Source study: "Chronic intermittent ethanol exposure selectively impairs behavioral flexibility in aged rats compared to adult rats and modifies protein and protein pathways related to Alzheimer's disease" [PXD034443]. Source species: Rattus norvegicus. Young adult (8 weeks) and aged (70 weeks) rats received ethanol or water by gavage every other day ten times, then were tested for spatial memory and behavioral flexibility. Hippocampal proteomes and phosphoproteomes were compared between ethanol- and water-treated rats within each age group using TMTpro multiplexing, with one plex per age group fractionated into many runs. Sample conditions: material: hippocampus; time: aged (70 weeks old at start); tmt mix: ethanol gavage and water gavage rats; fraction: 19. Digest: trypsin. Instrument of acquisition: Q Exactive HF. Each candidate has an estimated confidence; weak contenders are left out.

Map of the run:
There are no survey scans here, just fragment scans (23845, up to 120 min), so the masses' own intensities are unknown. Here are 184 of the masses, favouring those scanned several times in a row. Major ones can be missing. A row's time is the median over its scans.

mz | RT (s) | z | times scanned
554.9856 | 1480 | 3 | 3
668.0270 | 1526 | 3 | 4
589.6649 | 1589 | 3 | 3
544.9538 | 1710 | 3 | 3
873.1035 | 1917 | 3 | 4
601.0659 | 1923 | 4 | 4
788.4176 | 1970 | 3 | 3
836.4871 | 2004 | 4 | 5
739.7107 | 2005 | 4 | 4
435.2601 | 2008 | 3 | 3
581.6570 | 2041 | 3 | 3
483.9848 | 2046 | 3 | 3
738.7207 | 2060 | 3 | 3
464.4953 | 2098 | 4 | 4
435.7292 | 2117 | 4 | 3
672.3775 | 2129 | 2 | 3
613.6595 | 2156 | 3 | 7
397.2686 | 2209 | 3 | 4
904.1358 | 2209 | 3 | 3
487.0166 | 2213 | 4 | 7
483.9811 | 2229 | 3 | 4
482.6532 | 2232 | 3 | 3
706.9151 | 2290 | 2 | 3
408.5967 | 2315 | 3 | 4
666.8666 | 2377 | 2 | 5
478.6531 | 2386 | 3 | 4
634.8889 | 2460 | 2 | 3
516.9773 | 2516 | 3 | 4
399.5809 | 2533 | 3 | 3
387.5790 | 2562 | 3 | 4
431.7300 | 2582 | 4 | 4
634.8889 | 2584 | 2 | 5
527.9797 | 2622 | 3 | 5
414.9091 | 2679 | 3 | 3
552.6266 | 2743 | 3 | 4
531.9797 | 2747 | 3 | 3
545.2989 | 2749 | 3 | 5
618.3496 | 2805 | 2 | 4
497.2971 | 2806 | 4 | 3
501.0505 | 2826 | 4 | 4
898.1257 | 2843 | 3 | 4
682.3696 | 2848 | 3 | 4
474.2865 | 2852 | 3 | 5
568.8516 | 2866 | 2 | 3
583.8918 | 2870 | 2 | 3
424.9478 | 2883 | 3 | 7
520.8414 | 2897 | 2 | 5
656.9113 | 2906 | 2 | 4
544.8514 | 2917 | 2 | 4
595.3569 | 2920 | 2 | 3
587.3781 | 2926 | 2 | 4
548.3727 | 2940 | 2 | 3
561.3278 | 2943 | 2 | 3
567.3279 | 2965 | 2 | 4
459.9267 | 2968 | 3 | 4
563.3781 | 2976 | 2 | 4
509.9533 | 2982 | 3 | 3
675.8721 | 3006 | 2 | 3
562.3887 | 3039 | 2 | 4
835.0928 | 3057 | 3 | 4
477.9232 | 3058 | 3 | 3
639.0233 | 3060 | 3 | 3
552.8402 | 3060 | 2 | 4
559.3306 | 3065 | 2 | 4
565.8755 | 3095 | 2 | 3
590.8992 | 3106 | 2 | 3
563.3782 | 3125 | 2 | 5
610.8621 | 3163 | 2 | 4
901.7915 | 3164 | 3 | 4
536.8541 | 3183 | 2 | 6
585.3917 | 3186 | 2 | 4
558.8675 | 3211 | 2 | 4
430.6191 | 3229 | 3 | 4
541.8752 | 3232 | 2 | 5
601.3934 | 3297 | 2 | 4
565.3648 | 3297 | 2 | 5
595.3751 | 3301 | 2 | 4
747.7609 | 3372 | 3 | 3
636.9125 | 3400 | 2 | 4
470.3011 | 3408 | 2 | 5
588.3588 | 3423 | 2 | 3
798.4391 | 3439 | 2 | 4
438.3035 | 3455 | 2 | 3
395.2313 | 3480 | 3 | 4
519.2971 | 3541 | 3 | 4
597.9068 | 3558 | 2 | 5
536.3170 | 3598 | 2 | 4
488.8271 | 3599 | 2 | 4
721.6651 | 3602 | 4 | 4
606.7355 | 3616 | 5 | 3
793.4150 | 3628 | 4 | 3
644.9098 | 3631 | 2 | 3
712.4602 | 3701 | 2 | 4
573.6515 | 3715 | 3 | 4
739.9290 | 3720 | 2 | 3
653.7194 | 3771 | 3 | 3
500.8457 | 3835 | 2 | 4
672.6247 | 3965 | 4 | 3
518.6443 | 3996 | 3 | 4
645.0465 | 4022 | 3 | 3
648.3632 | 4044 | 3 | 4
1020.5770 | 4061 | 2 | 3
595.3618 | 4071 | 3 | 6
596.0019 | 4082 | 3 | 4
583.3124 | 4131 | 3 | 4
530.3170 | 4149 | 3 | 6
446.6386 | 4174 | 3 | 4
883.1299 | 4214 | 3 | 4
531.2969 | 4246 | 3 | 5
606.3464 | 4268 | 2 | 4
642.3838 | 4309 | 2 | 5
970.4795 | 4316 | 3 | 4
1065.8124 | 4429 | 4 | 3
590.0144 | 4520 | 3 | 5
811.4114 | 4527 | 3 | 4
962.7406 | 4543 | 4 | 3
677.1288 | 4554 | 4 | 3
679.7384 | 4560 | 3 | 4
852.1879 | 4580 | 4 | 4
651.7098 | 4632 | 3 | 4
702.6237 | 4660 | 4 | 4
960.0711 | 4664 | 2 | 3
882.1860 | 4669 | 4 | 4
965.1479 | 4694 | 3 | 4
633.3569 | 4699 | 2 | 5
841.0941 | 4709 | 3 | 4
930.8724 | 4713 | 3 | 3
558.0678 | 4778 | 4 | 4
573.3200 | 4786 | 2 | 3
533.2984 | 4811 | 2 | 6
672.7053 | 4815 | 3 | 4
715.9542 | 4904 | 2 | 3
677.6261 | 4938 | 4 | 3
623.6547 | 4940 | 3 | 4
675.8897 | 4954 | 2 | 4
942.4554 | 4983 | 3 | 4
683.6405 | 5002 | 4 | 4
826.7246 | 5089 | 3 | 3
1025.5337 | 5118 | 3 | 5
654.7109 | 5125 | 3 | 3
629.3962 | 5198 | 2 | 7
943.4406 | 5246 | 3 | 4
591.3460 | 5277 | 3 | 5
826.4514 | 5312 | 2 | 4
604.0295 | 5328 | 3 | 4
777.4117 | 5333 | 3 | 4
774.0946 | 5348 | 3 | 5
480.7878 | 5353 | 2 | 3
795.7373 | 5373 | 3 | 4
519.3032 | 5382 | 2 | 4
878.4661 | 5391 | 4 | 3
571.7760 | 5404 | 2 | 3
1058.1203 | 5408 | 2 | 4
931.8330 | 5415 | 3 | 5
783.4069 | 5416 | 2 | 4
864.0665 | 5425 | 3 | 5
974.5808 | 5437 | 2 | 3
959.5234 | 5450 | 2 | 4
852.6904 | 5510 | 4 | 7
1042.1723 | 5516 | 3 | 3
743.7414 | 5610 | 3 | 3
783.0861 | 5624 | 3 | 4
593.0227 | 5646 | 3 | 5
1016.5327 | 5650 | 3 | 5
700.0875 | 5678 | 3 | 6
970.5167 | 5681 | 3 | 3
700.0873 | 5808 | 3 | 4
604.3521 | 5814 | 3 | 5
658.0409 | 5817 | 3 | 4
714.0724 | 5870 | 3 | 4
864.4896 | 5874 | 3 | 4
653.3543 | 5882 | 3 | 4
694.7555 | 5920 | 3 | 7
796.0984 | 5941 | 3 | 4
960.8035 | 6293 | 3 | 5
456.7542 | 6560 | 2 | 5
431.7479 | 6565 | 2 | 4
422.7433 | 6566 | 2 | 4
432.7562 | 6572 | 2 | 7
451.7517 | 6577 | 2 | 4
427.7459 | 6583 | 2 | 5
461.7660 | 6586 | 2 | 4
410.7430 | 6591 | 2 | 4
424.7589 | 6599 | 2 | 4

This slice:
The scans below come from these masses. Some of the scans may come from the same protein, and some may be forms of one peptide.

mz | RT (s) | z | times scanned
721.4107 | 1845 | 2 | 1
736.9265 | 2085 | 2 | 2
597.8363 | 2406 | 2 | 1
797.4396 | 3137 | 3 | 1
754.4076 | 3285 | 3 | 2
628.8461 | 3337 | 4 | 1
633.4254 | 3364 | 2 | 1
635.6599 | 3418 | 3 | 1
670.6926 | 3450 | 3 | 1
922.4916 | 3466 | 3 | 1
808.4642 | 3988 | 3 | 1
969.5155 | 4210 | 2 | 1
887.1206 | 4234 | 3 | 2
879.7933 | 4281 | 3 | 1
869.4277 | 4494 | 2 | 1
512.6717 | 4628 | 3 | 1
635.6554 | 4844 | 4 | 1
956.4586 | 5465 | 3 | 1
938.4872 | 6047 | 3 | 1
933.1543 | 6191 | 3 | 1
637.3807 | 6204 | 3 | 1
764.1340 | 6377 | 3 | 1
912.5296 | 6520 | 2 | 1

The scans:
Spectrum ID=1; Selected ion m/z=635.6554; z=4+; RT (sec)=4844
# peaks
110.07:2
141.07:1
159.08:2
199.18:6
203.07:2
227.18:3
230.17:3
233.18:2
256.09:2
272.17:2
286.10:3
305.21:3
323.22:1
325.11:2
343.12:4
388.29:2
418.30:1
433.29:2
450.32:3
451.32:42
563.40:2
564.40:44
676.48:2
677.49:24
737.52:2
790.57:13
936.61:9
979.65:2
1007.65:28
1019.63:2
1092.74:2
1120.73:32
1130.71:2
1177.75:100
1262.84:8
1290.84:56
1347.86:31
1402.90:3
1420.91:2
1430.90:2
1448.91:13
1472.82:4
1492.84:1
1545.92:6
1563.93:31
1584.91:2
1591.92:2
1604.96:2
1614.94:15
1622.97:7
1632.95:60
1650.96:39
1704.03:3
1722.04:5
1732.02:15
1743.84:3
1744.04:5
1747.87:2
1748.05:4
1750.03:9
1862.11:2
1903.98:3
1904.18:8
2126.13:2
Fragment assignments: y1 +K(+304.21) 451.32, y2 +I 564.40, y3 +L 677.49, y4 +I 790.57, b1 +(+304.21)-K(+304.21) 737.52, b3^2 +GA 433.29, b4 +A 936.61, b5 +A 1007.65, b6 +L 1120.73, b7 +G 1177.75, b8 +I 1290.84, b9 +G 1347.86, b10 +T 1448.91, b11 +D 1563.93, b12 +S 1650.96, b13 +V 1750.03, b10-H2O 1430.90, b11-H2O 1545.92, b12-H2O 1632.95, b13-H2O 1732.02, a5 979.65, a6 1092.74, a8 1262.84, a10 1420.91, a12 1622.97, a13 1722.04, int GT-H2O 141.07, int GT 159.08, int IL-CO 199.18, int DS 203.07, int IL 227.18, tag ion 305.21
Sequence: (+304.21)-K(+304.21)GAAALGIGTDSVILIK(+304.21)
Confidence in the match: secure
Protein: Glutamate decarboxylase 2 (Gad2, Q05683)

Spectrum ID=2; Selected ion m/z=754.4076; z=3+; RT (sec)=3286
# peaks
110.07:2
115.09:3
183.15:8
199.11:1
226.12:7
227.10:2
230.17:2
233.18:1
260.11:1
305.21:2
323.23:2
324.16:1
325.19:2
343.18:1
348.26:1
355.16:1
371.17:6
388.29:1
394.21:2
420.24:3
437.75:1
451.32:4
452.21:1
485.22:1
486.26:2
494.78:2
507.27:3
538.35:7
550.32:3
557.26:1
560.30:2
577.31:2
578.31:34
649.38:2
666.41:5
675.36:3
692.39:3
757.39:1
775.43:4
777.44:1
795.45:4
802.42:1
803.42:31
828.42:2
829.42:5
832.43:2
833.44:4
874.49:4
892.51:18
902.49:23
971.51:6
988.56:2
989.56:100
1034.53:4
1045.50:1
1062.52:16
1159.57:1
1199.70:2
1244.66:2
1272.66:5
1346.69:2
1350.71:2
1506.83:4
Fragment assignments: y1 +K(+304.21) 451.32, y2 +S 538.35, y3 +Q 666.41, y4 +E 795.45, y5 +P 892.51, y6 +P 989.56, y8 +PI 1199.70, b1 +(+304.21)-D 420.24, b2 +S 507.27, b3 +A 578.31, b4 +P 675.36, b5 +Q 803.42, b6 +V 902.49, b7 +C(+57.02) 1062.52, b8 +P 1159.57, b9 +I 1272.66, y3-NH3 649.38, y4-H2O 777.44, y5-H2O 874.49, y5-H2O^2 437.75, b3-H2O 560.30, b7-NH3 1045.50, a3 550.32, a5 775.43, a7 1034.53, a9 1244.66, int PE-CO 199.11, int PQ 226.12, int PE 227.10, int VC(+57.02) 260.11, int PPE 324.16, int PQV 325.19, int PEQ 355.16, int C(+57.02)PI 371.17, int PPEQ 452.21, int PQVC(+57.02) 485.22, tag ion 305.21
Sequence: (+304.21)-DSAPQVC(+57.02)PIPPEQSK(+304.21)
Confidence in the match: secure
Protein: Serine/threonine-protein kinase MRCK beta (Cdc42bpb, Q7TT49)

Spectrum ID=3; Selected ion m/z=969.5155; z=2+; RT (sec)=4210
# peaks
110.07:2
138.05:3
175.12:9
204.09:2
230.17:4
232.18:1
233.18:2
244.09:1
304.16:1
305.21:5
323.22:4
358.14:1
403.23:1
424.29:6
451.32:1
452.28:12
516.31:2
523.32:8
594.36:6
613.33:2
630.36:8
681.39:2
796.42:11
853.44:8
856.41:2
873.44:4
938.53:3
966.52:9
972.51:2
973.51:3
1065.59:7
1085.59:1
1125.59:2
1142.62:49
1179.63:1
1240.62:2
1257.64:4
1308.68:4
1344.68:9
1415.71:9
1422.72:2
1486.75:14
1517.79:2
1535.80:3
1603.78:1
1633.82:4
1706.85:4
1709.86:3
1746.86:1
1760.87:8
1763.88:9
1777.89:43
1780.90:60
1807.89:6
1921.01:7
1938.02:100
Fragment assignments: y1 +R 175.12, y2 +E 304.16, y3 +V 403.23, y4 +L 516.31, y5 +N 630.36, y7 +NE 873.44, y8 +V 972.51, y9 +I 1085.59, y10 +G 1142.62, y11 +D 1257.64, y12 +S 1344.68, y13 +A 1415.71, y14 +A 1486.75, b1 +(+304.21)-F 452.28, b2 +A 523.32, b3 +A 594.36, b4 +S 681.39, b5 +D 796.42, b6 +G 853.44, b7 +I 966.52, b8 +V 1065.59, b9 +N 1179.63, b10 +E 1308.68, b11 +N 1422.72, b12 +L 1535.80, y5-NH3 613.33, y7-NH3 856.41, y10-NH3 1125.59, y11-NH3 1240.62, b12-H2O 1517.79, a1 424.29, a7 938.53, precursor 1938.02, int NE 244.09, int NEN 358.14, tag ion 305.21
Sequence: (+304.21)-FAASDGIVNENLVER
Confidence in the match: secure
Protein: ribonucleoside-diphosphate reductase (Rrm2b, D4ADQ1)

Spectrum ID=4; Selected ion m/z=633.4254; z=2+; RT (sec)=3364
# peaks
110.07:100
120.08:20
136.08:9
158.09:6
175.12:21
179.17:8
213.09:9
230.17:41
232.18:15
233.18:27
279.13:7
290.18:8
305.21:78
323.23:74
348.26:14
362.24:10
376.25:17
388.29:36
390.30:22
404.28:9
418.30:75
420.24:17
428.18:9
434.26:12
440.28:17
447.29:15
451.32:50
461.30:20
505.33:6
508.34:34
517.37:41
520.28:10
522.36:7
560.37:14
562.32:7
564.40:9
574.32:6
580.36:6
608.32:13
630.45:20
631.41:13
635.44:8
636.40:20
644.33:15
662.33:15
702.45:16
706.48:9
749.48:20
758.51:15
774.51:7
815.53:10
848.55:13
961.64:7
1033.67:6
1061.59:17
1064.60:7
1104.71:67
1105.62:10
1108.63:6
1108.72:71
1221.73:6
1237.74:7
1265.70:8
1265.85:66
Fragment assignments: y1 +K(+304.21) 451.32, y2 +I 564.40, y3 +A 635.44, y4 +A 706.48, b1 +(+304.21)-A 376.25, b2 +A 447.29, b3 +I 560.37, b4 +A 631.41, b5 +A 702.45, b6 +I 815.53, a1 348.26, precursor 1265.85, tag ion 305.21
Sequence: (+304.21)-AAIAAIK(+304.21)
Confidence in the match: uncertain
Could also be: (+304.21)-LAAAALK(+304.21) [outside chance]
More than one sequence is compatible with the scan.
Protein: Tubulin alpha-4A chain (Tuba4a, Q5XIF6), if the peptide is right

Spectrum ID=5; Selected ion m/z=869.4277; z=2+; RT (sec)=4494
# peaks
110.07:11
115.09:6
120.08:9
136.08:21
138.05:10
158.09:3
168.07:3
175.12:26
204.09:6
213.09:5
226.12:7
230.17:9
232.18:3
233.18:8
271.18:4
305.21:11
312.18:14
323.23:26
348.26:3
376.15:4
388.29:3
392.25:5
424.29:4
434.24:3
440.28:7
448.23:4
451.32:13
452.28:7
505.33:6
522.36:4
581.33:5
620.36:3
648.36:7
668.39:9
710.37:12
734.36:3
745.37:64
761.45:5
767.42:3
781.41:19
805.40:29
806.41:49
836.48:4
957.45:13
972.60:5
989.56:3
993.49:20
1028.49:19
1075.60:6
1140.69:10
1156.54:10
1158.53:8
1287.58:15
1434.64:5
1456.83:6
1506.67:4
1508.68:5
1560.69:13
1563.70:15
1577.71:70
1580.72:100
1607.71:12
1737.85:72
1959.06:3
Fragment assignments: y1 +R 175.12, y5 745.37, y7 +PD 957.45, y8 +A 1028.49, b1 +(+304.21)-F 452.28, b2 +E 581.33, b3 +E 710.37, b4 +A 781.41, b6 +PD 993.49, b7 +Y 1156.54, b8 +M 1287.58, y1-NH3 158.09, y2-NH3 271.18, y3-NH3 434.24, a1 424.29, precursor 1737.85, int PDY 376.15, immonium F 120.08, immonium Y 136.08, tag ion 305.21
Sequence: (+304.21)-FEEAPDYMYLR
Confidence in the match: secure
Protein: Casein kinase I isoform alpha (Csnk1a1, P97633)

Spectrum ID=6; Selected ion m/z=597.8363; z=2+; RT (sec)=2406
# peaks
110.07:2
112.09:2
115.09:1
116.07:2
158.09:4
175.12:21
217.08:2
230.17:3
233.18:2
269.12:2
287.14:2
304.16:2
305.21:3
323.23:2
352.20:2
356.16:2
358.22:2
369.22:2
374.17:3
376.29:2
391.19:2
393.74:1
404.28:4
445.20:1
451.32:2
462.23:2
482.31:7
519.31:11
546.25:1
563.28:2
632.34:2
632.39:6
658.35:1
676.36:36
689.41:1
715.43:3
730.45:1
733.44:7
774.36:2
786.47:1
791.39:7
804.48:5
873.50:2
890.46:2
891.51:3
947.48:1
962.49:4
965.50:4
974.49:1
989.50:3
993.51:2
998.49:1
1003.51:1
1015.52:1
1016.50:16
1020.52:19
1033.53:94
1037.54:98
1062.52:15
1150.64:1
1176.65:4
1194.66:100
Fragment assignments: y1 +R 175.12, y2 +E 304.16, y3 +S 391.19, y4 +A 462.23, y5 +T 563.28, y6 +L 676.36, y7 +D 791.39, b1 +(+304.21)-V 404.28, b2 +D 519.31, b3 +L 632.39, b4 +T 733.44, b5 +A 804.48, b6 +S 891.51, y1-NH3 158.09, y2-NH3 287.14, y3-NH3 374.17, y4-NH3 445.20, y5-NH3 546.25, y6-H2O 658.35, y7-NH3 774.36, b4-H2O 715.43, b5-H2O 786.47, b6-H2O 873.50, a1 376.29, precursor 1194.66, immonium R-NH3 112.09, tag ion 305.21
Sequence: (+304.21)-VDLTASER
Confidence in the match: secure
Protein: G protein-regulated inducer of neurite outgrowth 1 (Gprin1, A0A8I6AJM0)

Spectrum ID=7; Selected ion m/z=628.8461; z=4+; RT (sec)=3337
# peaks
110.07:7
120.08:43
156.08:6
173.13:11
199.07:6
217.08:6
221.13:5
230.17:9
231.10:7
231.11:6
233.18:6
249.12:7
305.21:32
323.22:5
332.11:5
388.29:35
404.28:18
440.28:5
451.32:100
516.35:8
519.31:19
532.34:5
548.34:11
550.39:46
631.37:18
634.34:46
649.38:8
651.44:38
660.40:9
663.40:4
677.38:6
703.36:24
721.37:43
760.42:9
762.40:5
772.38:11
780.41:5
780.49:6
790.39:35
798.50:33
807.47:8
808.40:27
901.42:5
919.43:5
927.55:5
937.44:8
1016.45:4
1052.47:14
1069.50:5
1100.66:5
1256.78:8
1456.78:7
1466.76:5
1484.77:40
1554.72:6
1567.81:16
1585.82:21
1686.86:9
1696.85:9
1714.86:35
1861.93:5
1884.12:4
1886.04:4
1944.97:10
Fragment assignments: y1 +K(+304.21) 451.32, y2 +V 550.39, y3 +T 651.44, y4 +F 798.50, y5 +E 927.55, b1 +(+304.21)-V 404.28, b2 +D 519.31, b3 +D 634.34, b4 +S 721.37, b5 +S 808.40, b6 +E 937.44, b7 +D 1052.47, b8 +K(+304.21) 1484.77, b9 +T 1585.82, b10 +E 1714.86, b11 +F 1861.93, y4-H2O 780.49, b4-H2O 703.36, b5-H2O 790.39, b6-H2O 919.43, b8-H2O 1466.76, b9-H2O 1567.81, b10-H2O 1696.85, b12-H2O 1944.97, a5 780.41, a8 1456.78, a10 1686.86, int SE-H2O 199.07, int SE 217.08, int FT-CO 221.13, int TE 231.10, int FT-H2O 231.11, int FT 249.12, int SED 332.11, int DK(+304.21) 548.34, int DK(+304.21)T-H2O 631.37, int DK(+304.21)T 649.38, int K(+304.21)TE 663.40, int EDK(+304.21) 677.38, immonium F 120.08, tag ion 305.21
Sequence: (+304.21)-VDDSSEDK(+304.21)TEFTVK(+304.21)
Confidence in the match: secure
Protein: Alanine--tRNA ligase, cytoplasmic (Aars1, P50475)

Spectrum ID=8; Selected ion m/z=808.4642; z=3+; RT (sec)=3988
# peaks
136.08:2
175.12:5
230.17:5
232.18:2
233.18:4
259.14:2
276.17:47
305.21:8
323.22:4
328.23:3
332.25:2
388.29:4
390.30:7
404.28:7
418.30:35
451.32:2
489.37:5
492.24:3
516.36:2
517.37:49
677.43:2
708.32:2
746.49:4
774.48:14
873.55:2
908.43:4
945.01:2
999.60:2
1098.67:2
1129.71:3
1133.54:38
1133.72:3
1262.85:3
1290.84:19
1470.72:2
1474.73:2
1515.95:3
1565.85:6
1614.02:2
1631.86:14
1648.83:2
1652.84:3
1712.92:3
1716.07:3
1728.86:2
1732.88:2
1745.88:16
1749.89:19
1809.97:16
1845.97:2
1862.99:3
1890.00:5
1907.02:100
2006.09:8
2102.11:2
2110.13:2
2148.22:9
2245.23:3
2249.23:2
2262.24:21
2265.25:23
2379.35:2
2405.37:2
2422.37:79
Fragment assignments: y1 +R 175.12, y2 +T 276.17, y4 +TD 492.24, y6 +SE 708.32, y8 +VT 908.43, y10 +PQ 1133.54, y11 +K(+304.21) 1565.85, y12 +F 1712.92, y13 +P 1809.97, y14 +P 1907.02, y15 +V 2006.09, b1 +(+304.21)-L 418.30, b2 +V 517.37, b6 1290.84, b8 +PQ 1515.95, b10 +VT 1716.07, b14 2148.22, y2-NH3 259.14, y14-NH3 1890.00, y14-H2O^2 945.01, a1 390.30, a2 489.37, a6 1262.85, int PFK(+304.21) 677.43, int PPFK(+304.21) 774.48, int PPFK(+304.21)PQ 999.60, tag ion 305.21
Sequence: (+304.21)-LVPPFK(+304.21)PQVTSETDTR
Confidence in the match: secure
Protein: RAC-gamma serine/threonine-protein kinase (Akt3, Q63484)

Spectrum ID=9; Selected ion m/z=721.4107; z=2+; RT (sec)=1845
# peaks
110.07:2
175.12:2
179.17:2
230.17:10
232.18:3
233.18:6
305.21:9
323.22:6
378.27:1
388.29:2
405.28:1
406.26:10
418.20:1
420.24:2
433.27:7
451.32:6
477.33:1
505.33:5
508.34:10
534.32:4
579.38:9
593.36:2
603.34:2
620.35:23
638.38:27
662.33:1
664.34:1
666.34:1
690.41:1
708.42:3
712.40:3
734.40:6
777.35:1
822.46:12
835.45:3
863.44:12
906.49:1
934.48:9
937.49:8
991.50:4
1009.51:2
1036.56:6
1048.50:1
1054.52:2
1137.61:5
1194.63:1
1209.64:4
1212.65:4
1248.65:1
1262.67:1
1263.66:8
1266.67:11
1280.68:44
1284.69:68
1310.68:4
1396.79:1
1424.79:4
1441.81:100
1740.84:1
Fragment assignments: y1 +K(+304.21) 451.32, y2 +G 508.34, y3 +A 579.38, y4 +E 708.42, y5 +N 822.46, y6 +D 937.49, y7 +V 1036.56, b1 +(+304.21)-T 406.26, b2 +V 505.33, b3 +D 620.35, b4 +N 734.40, b5 +E 863.44, b6 +A 934.48, b7 +G 991.50, y4-H2O 690.41, a1 378.27, a2 477.33, a5 835.45, a6 906.49, precursor-H2O^2 712.40, precursor 1441.81, tag ion 305.21
Sequence: (+304.21)-TVDNEAGK(+304.21)
Confidence in the match: secure
Protein: Alanine--tRNA ligase, cytoplasmic (Aars1, P50475)

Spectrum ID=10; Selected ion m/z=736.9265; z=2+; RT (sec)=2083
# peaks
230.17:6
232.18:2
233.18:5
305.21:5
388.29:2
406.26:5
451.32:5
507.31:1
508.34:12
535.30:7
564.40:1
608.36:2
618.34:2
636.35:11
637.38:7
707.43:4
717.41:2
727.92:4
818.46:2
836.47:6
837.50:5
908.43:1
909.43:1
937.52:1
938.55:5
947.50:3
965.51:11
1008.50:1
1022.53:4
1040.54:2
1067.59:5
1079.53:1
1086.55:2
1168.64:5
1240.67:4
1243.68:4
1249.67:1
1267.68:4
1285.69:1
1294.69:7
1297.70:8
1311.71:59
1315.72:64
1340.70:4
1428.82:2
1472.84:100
Fragment assignments: y1 +K(+304.21) 451.32, y2 +G 508.34, y3 +E 637.38, y5 +VT 837.50, y6 +T 938.55, y7 +E 1067.59, b1 +(+304.21)-T 406.26, b2 +E 535.30, b3 +T 636.35, b5 +VT 836.47, b6 +E 965.51, b7 +G 1022.53, b3-H2O 618.34, b4-H2O 717.41, b5-H2O 818.46, b6-H2O 947.50, a2 507.31, a3 608.36, a6 937.52, precursor-H2O^2 727.92, precursor 1472.84, tag ion 305.21
Sequence: (+304.21)-TETVTEGK(+304.21)
Confidence in the match: secure
Protein: G protein-regulated inducer of neurite outgrowth 1 (Gprin1, A0A8I6AJM0)

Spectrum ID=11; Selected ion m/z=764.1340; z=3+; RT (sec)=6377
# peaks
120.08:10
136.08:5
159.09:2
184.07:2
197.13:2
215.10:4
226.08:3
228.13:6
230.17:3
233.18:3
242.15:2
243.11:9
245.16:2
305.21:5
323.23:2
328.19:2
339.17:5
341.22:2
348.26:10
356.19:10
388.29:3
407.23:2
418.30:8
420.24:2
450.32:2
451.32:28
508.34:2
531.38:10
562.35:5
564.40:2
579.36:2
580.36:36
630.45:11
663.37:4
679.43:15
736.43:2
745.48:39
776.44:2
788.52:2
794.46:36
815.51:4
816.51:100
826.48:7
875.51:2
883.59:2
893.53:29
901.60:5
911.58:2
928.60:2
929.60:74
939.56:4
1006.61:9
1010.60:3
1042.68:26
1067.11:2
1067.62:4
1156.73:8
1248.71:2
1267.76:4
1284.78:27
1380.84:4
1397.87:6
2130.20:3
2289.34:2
Fragment assignments: y1 +K(+304.21) 451.32, y2 +E 580.36, y3 +V 679.43, y4 +D 794.46, y5 +V 893.53, y6 +L 1006.61, y8 +NQ 1248.71, b1 +(+304.21)-L 418.30, b2 +L 531.38, b3 +V 630.45, b4 +D 745.48, b5 +A 816.51, b6 +I 929.60, b7 +L 1042.68, b8 +N 1156.73, b9 +Q 1284.78, b10 +L 1397.87, y2-H2O 562.35, y4-H2O 776.44, y5-H2O 875.51, b6-H2O 911.58, b9-NH3 1267.76, b10-NH3 1380.84, a5 788.52, a6 901.60, int VD 215.10, int LN 228.13, int QL 242.15, int NQ 243.11, int LVD 328.19, int ILN 341.22, int LNQ 356.19, tag ion 305.21
Sequence: (+304.21)-LLVDAILNQLVDVEK(+304.21)
Confidence in the match: secure
Protein: Ufm1-specific protease 2 (Ufsp2, Q5XIB4)

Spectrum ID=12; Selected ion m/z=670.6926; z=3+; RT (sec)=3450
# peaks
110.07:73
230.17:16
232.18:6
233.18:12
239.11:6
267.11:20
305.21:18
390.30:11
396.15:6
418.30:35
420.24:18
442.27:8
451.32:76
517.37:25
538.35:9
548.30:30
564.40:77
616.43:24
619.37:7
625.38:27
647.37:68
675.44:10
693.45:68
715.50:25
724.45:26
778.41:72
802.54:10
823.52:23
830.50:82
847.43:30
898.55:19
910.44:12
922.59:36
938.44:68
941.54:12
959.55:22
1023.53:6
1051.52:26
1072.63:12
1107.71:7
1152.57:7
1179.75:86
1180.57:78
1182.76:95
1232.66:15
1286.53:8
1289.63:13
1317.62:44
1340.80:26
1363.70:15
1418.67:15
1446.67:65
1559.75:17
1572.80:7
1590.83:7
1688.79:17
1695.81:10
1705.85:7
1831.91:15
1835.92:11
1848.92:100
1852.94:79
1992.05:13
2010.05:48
Fragment assignments: y1 +K(+304.21) 451.32, y2 +I 564.40, y3 +E 693.45, y4 +H 830.50, y5 +E 959.55, y6 +I 1072.63, y7 +C(+57.02) 1232.66, y8 +M 1363.70, y10 +QV 1590.83, b1 +(+304.21)-D 420.24, b2 +Q 548.30, b3 +V 647.37, b4 +M 778.41, b5 +C(+57.02) 938.44, b6 +I 1051.52, b7 +E 1180.57, b8 +H 1317.62, b9 +E 1446.67, b10 +I 1559.75, y3-H2O 675.44, y5-H2O 941.54, a3 619.37, a5 910.44, a6 1023.53, a7 1152.57, a8 1289.63, a9 1418.67, precursor 2010.05, int EH-CO 239.11, int EH 267.11, int EHE 396.15, immonium H 110.07, tag ion 305.21
Sequence: (+304.21)-DQVMC(+57.02)IEHEIK(+304.21)
Confidence in the match: secure
Protein: Signal transducer and activator of transcription (Stat1, F1M9D6)
Further peaks fit a co-eluting peptide: (+304.21)-IVVVSSK(+304.21) (2+, m/z 670.44): b2 517.37, y2 538.35, b3 616.43, y3 625.38, b4 715.50, y4 724.45, b5 802.54, y5 823.52, y6 922.59

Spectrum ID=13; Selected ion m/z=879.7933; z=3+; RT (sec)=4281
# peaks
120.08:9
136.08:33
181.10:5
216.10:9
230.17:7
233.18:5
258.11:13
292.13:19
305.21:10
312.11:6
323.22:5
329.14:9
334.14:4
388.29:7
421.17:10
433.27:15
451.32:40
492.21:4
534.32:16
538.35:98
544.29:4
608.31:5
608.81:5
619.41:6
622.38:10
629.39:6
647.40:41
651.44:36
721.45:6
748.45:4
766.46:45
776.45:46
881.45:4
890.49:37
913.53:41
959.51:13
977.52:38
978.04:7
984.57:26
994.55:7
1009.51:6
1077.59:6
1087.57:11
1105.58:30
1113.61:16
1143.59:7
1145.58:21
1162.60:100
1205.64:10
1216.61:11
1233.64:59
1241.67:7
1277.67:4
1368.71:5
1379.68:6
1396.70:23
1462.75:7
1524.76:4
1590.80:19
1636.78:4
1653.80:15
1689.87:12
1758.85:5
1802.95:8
Fragment assignments: y1 +K(+304.21) 451.32, y2 +S 538.35, y3 +I 651.44, y4 +D 766.46, y5 +F 913.53, y6 +A 984.57, y7 +E 1113.61, y8 +Q 1241.67, b1 +(+304.21)-Q 433.27, b2 +T 534.32, b3 +I 647.40, b4 +E 776.45, b5 +N 890.49, b6 +S 977.52, b7 +Q 1105.58, b8 +G 1162.60, b9 +A 1233.64, b10 +Y 1396.70, b11 +Q 1524.76, b12 +E 1653.80, y4-H2O 748.45, b3-H2O 629.39, b6-H2O 959.51, b7-H2O 1087.57, b8-NH3 1145.58, b9-NH3 1216.61, b10-NH3 1379.68, b12-NH3 1636.78, a3 619.41, a7 1077.59, a9 1205.64, a10 1368.71, int SQ 216.10, int QE 258.11, int YQ 292.13, int QEA 329.14, int AFD 334.14, int YQE 421.17, int AYQE 492.21, immonium F 120.08, immonium Y 136.08, tag ion 305.21
Sequence: (+304.21)-QTIENSQGAYQEAFDISK(+304.21)
Confidence in the match: secure
Protein: 14-3-3 protein theta (Ywhaq, P68255)

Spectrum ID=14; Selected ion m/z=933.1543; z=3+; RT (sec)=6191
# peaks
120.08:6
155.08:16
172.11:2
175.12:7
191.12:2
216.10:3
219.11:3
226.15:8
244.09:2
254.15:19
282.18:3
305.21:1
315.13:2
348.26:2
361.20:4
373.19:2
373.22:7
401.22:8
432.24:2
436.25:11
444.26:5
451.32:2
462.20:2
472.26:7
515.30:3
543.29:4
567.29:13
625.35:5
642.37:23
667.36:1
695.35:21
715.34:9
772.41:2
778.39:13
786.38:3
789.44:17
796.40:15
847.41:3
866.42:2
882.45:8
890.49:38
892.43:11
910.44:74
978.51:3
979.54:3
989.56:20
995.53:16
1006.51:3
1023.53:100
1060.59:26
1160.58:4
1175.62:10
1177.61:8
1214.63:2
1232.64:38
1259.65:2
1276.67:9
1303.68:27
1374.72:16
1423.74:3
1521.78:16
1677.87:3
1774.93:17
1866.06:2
Fragment assignments: y1 +R 175.12, y2 +W 361.20, y3 +A 432.24, y5 +PL 642.37, y6 +F 789.44, y7 +T 890.49, y8 +V 989.56, y9 +A 1060.59, y10 +D 1175.62, y11 +G 1232.64, y12 +A 1303.68, y13 +A 1374.72, y14 +F 1521.78, y16 +GV 1677.87, y17 +P 1774.93, b1 +(+304.21)-M 436.25, b2 +M 567.29, b3 +Q 695.35, b4 +T 796.40, b5 +N 910.44, b6 +I 1023.53, b8 +PG 1177.61, b9 +V 1276.67, b10 +F 1423.74, y5-NH3 625.35, y6-NH3 772.41, y11-H2O 1214.63, b4-H2O 778.39, b5-H2O 892.43, b6-NH3 1006.51, b8-NH3 1160.58, b9-NH3 1259.65, a3 667.36, a5 882.45, a6 995.53, int PG 155.08, int FA-CO 191.12, int TN 216.10, int FA 219.11, int AGD 244.09, int PGV 254.15, int PLA 282.18, int AAGD 315.13, int PGVF 401.22, int PGVFA 472.26, int PGVFAA 543.29, immonium F 120.08, tag ion 305.21
Sequence: (+304.21)-MMQTNIPGVFAAGDAVTFPLAWR
Confidence in the match: secure
Protein: Apoptosis-inducing factor 3 (Aifm3, D3ZF03)

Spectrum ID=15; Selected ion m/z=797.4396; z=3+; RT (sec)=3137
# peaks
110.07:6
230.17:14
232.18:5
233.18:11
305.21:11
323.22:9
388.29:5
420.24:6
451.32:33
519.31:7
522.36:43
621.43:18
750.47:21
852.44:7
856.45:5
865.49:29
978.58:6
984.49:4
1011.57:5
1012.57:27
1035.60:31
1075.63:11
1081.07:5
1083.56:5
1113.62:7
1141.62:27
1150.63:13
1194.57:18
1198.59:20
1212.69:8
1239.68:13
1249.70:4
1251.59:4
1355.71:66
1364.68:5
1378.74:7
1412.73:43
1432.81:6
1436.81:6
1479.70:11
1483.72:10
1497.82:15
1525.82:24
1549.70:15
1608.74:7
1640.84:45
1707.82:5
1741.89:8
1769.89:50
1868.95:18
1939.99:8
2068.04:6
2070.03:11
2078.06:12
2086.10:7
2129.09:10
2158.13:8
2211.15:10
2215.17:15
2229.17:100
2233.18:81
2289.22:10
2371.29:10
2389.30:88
Fragment assignments: y1 +K(+304.21) 451.32, y2 +A 522.36, y3 +V 621.43, y4 +E 750.47, y5 +D 865.49, y6 +I 978.58, y7 +G 1035.60, y8 +D 1150.63, y9 +V 1249.70, y10 +E 1378.74, b3 +(+304.21)-K(+304.21)C(+57.02)D 1012.57, b4 +E 1141.62, b6 +VD 1355.71, b7 +G 1412.73, b8 +I 1525.82, b9 +D 1640.84, b10 +E 1769.89, b11 +V 1868.95, b12 +A 1939.99, a4 1113.62, a8 1497.82, a10 1741.89, tag ion 305.21
Sequence: (+304.21)-K(+304.21)C(+57.02)DEVDGIDEVAK(+304.21)
Confidence in the match: secure
Protein: Poly [ADP-ribose] polymerase 1 (Parp1, P27008)

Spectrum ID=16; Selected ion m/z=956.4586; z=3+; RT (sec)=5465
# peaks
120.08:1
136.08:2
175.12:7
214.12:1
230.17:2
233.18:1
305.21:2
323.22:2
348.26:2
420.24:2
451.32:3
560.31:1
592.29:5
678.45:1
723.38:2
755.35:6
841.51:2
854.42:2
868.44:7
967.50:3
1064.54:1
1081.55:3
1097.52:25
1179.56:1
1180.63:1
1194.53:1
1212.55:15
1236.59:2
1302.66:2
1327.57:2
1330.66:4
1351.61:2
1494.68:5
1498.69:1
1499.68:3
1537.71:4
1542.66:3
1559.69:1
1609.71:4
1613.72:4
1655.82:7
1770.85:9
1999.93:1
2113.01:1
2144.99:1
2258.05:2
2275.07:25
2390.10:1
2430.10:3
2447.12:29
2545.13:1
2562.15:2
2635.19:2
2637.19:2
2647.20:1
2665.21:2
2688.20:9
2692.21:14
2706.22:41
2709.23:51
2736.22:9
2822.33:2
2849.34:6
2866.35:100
Fragment assignments: no assignments
Sequence: no confident match

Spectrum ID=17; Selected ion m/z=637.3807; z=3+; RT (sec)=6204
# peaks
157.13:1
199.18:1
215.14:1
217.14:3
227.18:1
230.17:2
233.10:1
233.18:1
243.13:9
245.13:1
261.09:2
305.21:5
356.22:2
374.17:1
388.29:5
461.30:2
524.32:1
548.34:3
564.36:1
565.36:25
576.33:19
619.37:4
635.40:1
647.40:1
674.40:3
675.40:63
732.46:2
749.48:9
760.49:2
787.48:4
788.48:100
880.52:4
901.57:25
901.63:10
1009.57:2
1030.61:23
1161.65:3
Fragment assignments: y2 +NK(+304.21) 565.36, y4 +LA 749.48, y5 +M 880.52, y6 +E 1009.57, b2 +(+304.21)-GV 461.30, b3 +D 576.33, b4 +V 675.40, b5 +I 788.48, b6 +I 901.57, b7 +E 1030.61, b8 +M 1161.65, y3-NH3 619.37, y4-NH3 732.46, a3 548.34, a4 647.40, a5 760.49, int II-CO 199.18, int IE-CO 215.14, int ML-CO 217.14, int II 227.18, int EM-CO 233.10, int IE 243.13, int ML 245.13, int EM 261.09, int IIE 356.22, int IEM 374.17, tag ion 305.21
Sequence: (+304.21)-GVDVIIEMLANK(+304.21)
Confidence in the match: secure
Protein: Quinone oxidoreductase (Cryz, Q6AYT0)

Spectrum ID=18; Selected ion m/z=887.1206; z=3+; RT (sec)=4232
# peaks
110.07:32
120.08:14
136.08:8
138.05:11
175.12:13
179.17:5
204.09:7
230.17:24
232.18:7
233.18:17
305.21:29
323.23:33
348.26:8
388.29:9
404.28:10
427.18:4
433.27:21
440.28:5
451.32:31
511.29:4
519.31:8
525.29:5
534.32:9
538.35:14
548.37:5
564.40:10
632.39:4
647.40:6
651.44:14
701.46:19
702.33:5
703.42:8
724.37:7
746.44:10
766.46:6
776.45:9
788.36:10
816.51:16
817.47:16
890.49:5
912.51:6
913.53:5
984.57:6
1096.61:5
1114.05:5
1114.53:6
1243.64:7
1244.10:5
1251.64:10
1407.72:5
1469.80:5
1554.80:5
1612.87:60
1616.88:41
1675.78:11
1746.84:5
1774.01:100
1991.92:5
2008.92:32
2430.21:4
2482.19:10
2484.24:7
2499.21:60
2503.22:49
Relative to scan 13, the neutral mass is about 21.98 Da heavier. The peaks in common include scan 13's b4, b5, y1, y2, y3, y4, y5 and y6. Moved by the same mass: scan 13's b12 to 1675.78.
Fragment assignments: y1 +K(+304.21) 451.32, y2 +S 538.35, y3 +I 651.44, y4 +D 766.46, y5 +F 913.53, y6 +A 984.57, y17^2 1114.05, b1 +(+304.21)-Q 433.27, b2 +T 534.32, b3 +I 647.40, b4 +E 776.45, b5 +N 890.49, b12 1675.78, b13 +A 1746.84, b15 +FD 2008.92, immonium F 120.08, immonium Y 136.08, tag ion 305.21
Sequence: (+304.21)-QTIENSQGAYQEAFDISK(+304.21), carrying a sodium ion in place of a proton (+21.982 Da) at an undetermined site
Confidence in the match: probable
Protein: 14-3-3 protein theta (Ywhaq, P68255)

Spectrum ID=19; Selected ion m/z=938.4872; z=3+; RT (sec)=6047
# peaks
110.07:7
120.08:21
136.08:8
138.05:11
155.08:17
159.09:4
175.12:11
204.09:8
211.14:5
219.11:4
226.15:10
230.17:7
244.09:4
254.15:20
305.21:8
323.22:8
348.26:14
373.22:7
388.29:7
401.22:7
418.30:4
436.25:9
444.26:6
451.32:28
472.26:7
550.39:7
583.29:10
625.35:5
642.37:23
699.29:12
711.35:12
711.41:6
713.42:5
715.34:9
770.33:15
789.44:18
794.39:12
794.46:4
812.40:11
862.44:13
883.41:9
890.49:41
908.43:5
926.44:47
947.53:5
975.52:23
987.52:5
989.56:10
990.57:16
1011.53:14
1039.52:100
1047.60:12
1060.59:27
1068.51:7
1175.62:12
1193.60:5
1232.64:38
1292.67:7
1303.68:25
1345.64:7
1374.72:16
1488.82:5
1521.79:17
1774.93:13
Relative to scan 14, this peptide measures about 16.00 Da heavier. The peaks in common include scan 14's y8, y9, y10, y11, y12, y13, y14 and y17. Shifted by that mass: scan 14's b2 to 583.29, b3 to 711.35, b4 to 812.40, b5 to 926.44, b6 to 1039.52.
Fragment assignments: y1 +R 175.12, y5 642.37, y6 +F 789.44, y7 +T 890.49, y8 +V 989.56, y9 +A 1060.59, y10 +D 1175.62, y11 +G 1232.64, y12 +A 1303.68, y13 +A 1374.72, y14 +F 1521.79, y17 +PGV 1774.93, b1 +(+304.21)-M 436.25, b2 +M(+15.99) 583.29, b3 +Q 711.35, b4 +T 812.40, b5 +N 926.44, b6 +I 1039.52, b8 +PG 1193.60, b9 +V 1292.67, y5-NH3 625.35, b4-H2O 794.39, b5-CH4SO 862.44, b5-H2O 908.43, b6-CH4SO 975.52, a6 1011.53, int PG 155.08, int IP 211.14, int FA 219.11, int AGD 244.09, int PGV 254.15, int PGVF 401.22, int PGVFA 472.26, immonium F 120.08, immonium W 159.09, tag ion 305.21
Sequence: (+304.21)-MM(+15.99)QTNIPGVFAAGDAVTFPLAWR
Confidence in the match: probable
Protein: Apoptosis-inducing factor 3 (Aifm3, D3ZF03)

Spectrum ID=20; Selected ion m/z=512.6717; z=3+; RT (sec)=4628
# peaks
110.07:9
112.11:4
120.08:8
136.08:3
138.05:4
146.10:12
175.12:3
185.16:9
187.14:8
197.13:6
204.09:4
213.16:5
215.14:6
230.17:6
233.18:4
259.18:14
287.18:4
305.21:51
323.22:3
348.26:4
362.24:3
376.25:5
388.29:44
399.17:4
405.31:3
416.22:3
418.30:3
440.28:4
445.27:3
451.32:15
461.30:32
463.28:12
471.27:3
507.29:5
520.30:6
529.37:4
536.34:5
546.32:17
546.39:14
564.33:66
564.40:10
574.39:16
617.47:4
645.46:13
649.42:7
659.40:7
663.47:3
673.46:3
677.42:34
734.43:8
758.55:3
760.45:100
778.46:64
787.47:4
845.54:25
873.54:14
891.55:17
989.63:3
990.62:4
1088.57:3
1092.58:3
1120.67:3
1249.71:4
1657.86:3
Fragment assignments: no assignments
Sequence: none found

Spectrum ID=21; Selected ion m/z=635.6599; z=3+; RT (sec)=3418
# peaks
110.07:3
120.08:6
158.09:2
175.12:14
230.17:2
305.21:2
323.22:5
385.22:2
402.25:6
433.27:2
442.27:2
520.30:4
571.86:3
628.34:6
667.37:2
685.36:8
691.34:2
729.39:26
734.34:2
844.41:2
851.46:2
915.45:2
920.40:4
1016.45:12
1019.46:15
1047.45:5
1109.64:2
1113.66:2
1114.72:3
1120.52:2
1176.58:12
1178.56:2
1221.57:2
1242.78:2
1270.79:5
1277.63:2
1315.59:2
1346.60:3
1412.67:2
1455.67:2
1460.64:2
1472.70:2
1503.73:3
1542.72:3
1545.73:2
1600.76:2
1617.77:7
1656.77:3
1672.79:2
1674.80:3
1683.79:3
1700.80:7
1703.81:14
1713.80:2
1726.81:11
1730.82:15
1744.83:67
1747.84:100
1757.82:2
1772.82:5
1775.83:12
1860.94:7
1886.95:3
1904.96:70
Fragment assignments: no assignments
Sequence: unidentified

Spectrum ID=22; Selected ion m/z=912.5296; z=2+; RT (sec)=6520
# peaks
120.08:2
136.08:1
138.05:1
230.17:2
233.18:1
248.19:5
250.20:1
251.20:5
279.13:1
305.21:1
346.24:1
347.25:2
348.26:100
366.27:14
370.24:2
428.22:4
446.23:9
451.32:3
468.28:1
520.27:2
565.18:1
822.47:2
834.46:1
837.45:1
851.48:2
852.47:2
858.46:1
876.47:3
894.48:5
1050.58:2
Fragment assignments: y2 +PY 279.13, b5 822.47, b7 +ID 1050.58, immonium Y 136.08, tag ion 305.21
Sequence: (+304.21)-SVMSIIDVVAILPY
Confidence in the match: outside chance
Could also be: (+304.21)-SVMSLIDVVAILPY [outside chance]
Leucine and isoleucine cannot be told apart here.
Protein: A-type voltage-gated potassium channel KCND2 (Kcnd2, Q63881), if the peptide is right

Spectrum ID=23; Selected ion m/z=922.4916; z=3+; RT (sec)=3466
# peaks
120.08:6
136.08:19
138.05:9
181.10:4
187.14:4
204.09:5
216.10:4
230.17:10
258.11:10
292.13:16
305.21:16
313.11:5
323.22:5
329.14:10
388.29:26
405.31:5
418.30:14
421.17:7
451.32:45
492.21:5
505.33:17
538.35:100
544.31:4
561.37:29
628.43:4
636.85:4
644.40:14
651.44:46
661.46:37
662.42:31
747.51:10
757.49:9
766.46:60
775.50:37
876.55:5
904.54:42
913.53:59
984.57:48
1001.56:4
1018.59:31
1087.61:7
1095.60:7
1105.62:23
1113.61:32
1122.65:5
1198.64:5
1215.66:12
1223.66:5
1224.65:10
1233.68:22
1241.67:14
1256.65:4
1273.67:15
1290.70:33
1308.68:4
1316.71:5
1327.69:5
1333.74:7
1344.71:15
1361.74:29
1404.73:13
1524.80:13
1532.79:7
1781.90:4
Relative to scan 13, the neutral mass is about 128.09 Da heavier. Shared peaks include scan 13's y1, y2, y3, y4, y5, y6, y7 and y8. Moved by the same mass: that scan's b1 to 561.37 (b2 here), b2 to 662.42 (b3 here), b3 to 775.50 (b4 here), b4 to 904.54 (b5 here), b5 to 1018.59 (b6 here).
Fragment assignments: y1 +K(+304.21) 451.32, y2 +S 538.35, y3 +I 651.44, y4 +D 766.46, y5 +F 913.53, y6 +A 984.57, y7 +E 1113.61, y8 +Q 1241.67, y9 +Y 1404.73, y11 +GA 1532.79, b2 +K(+304.21)Q 561.37, b3 +T 662.42, b4 +I 775.50, b5 +E 904.54, b6 +N 1018.59, b7 +S 1105.62, b8 +Q 1233.68, b9 +G 1290.70, b10 +A 1361.74, b11 +Y 1524.80, b13 +QE 1781.90, y7-H2O 1095.60, y8-H2O 1223.66, y8-NH3 1224.65, b3-H2O 644.40, b4-H2O 757.49, b6-NH3 1001.56, b7-H2O 1087.61, b7-H2O^2 544.31, b8-H2O 1215.66, b9-NH3 1273.67, b9-H2O^2 636.85, b10-NH3 1344.71, a1 405.31, a4 747.51, a5 876.55, a10 1333.74, int SQ 216.10, int QE 258.11, int YQ 292.13, int QEA 329.14, int YQE 421.17, int AYQE 492.21, immonium F 120.08, immonium Y 136.08, tag ion 305.21
Sequence: K(+304.21)QTIENSQGAYQEAFDISK(+304.21)
Confidence in the match: secure
Protein: 14-3-3 protein theta (Ywhaq, P68255)

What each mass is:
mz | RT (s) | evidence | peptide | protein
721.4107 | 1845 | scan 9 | (+304.21)-TVDNEAGK(+304.21) | Aars1
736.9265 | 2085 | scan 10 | (+304.21)-TETVTEGK(+304.21) | Gprin1
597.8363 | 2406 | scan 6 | (+304.21)-VDLTASER | Gprin1
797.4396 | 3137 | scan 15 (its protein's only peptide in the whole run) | (+304.21)-K(+304.21)C(+57.02)DEVDGIDEVAK(+304.21) | Parp1 (rests on one peptide)
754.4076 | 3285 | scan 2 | (+304.21)-DSAPQVC(+57.02)PIPPEQSK(+304.21) | Cdc42bpb
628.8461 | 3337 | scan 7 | (+304.21)-VDDSSEDK(+304.21)TEFTVK(+304.21) | Aars1
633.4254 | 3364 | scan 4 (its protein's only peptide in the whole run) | (+304.21)-AAIAAIK(+304.21) (uncertain) | Tuba4a, if the peptide is right (rests on one peptide)
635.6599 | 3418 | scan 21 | no label | -
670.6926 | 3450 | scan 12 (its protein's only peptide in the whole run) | (+304.21)-DQVMC(+57.02)IEHEIK(+304.21) | Stat1 (rests on one peptide)
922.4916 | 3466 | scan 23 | K(+304.21)QTIENSQGAYQEAFDISK(+304.21) | Ywhaq
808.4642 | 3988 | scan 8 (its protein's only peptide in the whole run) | (+304.21)-LVPPFK(+304.21)PQVTSETDTR | Akt3 (rests on one peptide)
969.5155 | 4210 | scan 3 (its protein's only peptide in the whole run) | (+304.21)-FAASDGIVNENLVER | Rrm2b (rests on one peptide)
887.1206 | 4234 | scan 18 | (+304.21)-QTIENSQGAYQEAFDISK(+304.21) with a sodium ion in place of a proton (+21.982 Da) (unlocalised) | Ywhaq
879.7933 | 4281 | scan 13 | (+304.21)-QTIENSQGAYQEAFDISK(+304.21) | Ywhaq
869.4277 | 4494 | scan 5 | (+304.21)-FEEAPDYMYLR | Csnk1a1
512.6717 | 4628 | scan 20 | no label | -
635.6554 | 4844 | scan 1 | (+304.21)-K(+304.21)GAAALGIGTDSVILIK(+304.21) | Gad2
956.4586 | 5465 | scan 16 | no label | -
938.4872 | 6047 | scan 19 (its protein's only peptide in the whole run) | (+304.21)-MM(+15.99)QTNIPGVFAAGDAVTFPLAWR | Aifm3 (rests on one peptide)
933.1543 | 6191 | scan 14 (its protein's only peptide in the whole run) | (+304.21)-MMQTNIPGVFAAGDAVTFPLAWR | Aifm3 (rests on one peptide)
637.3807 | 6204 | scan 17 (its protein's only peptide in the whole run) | (+304.21)-GVDVIIEMLANK(+304.21) | Cryz (rests on one peptide)
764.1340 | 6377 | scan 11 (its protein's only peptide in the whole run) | (+304.21)-LLVDAILNQLVDVEK(+304.21) | Ufsp2 (rests on one peptide)
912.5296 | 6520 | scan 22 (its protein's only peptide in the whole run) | (+304.21)-SVMSIIDVVAILPY (only a guess) | Kcnd2, if the peptide is right (rests on one peptide)

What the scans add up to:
- Scans 6 and 10: 2 peptides of G protein-regulated inducer of neurite outgrowth 1 (Gprin1, A0A8I6AJM0). These scans cover residues 438-445 and 510-517 of its 914 residues.
- Scans 7 and 9: 2 peptides of Alanine--tRNA ligase, cytoplasmic (Aars1, P50475). These scans cover residues 551-564 and 891-898 of its 968 residues.
- Scans 13, 18 and 23: 2 peptides of 14-3-3 protein theta (Ywhaq, P68255). These scans cover residues 139-157 of its 245 residues.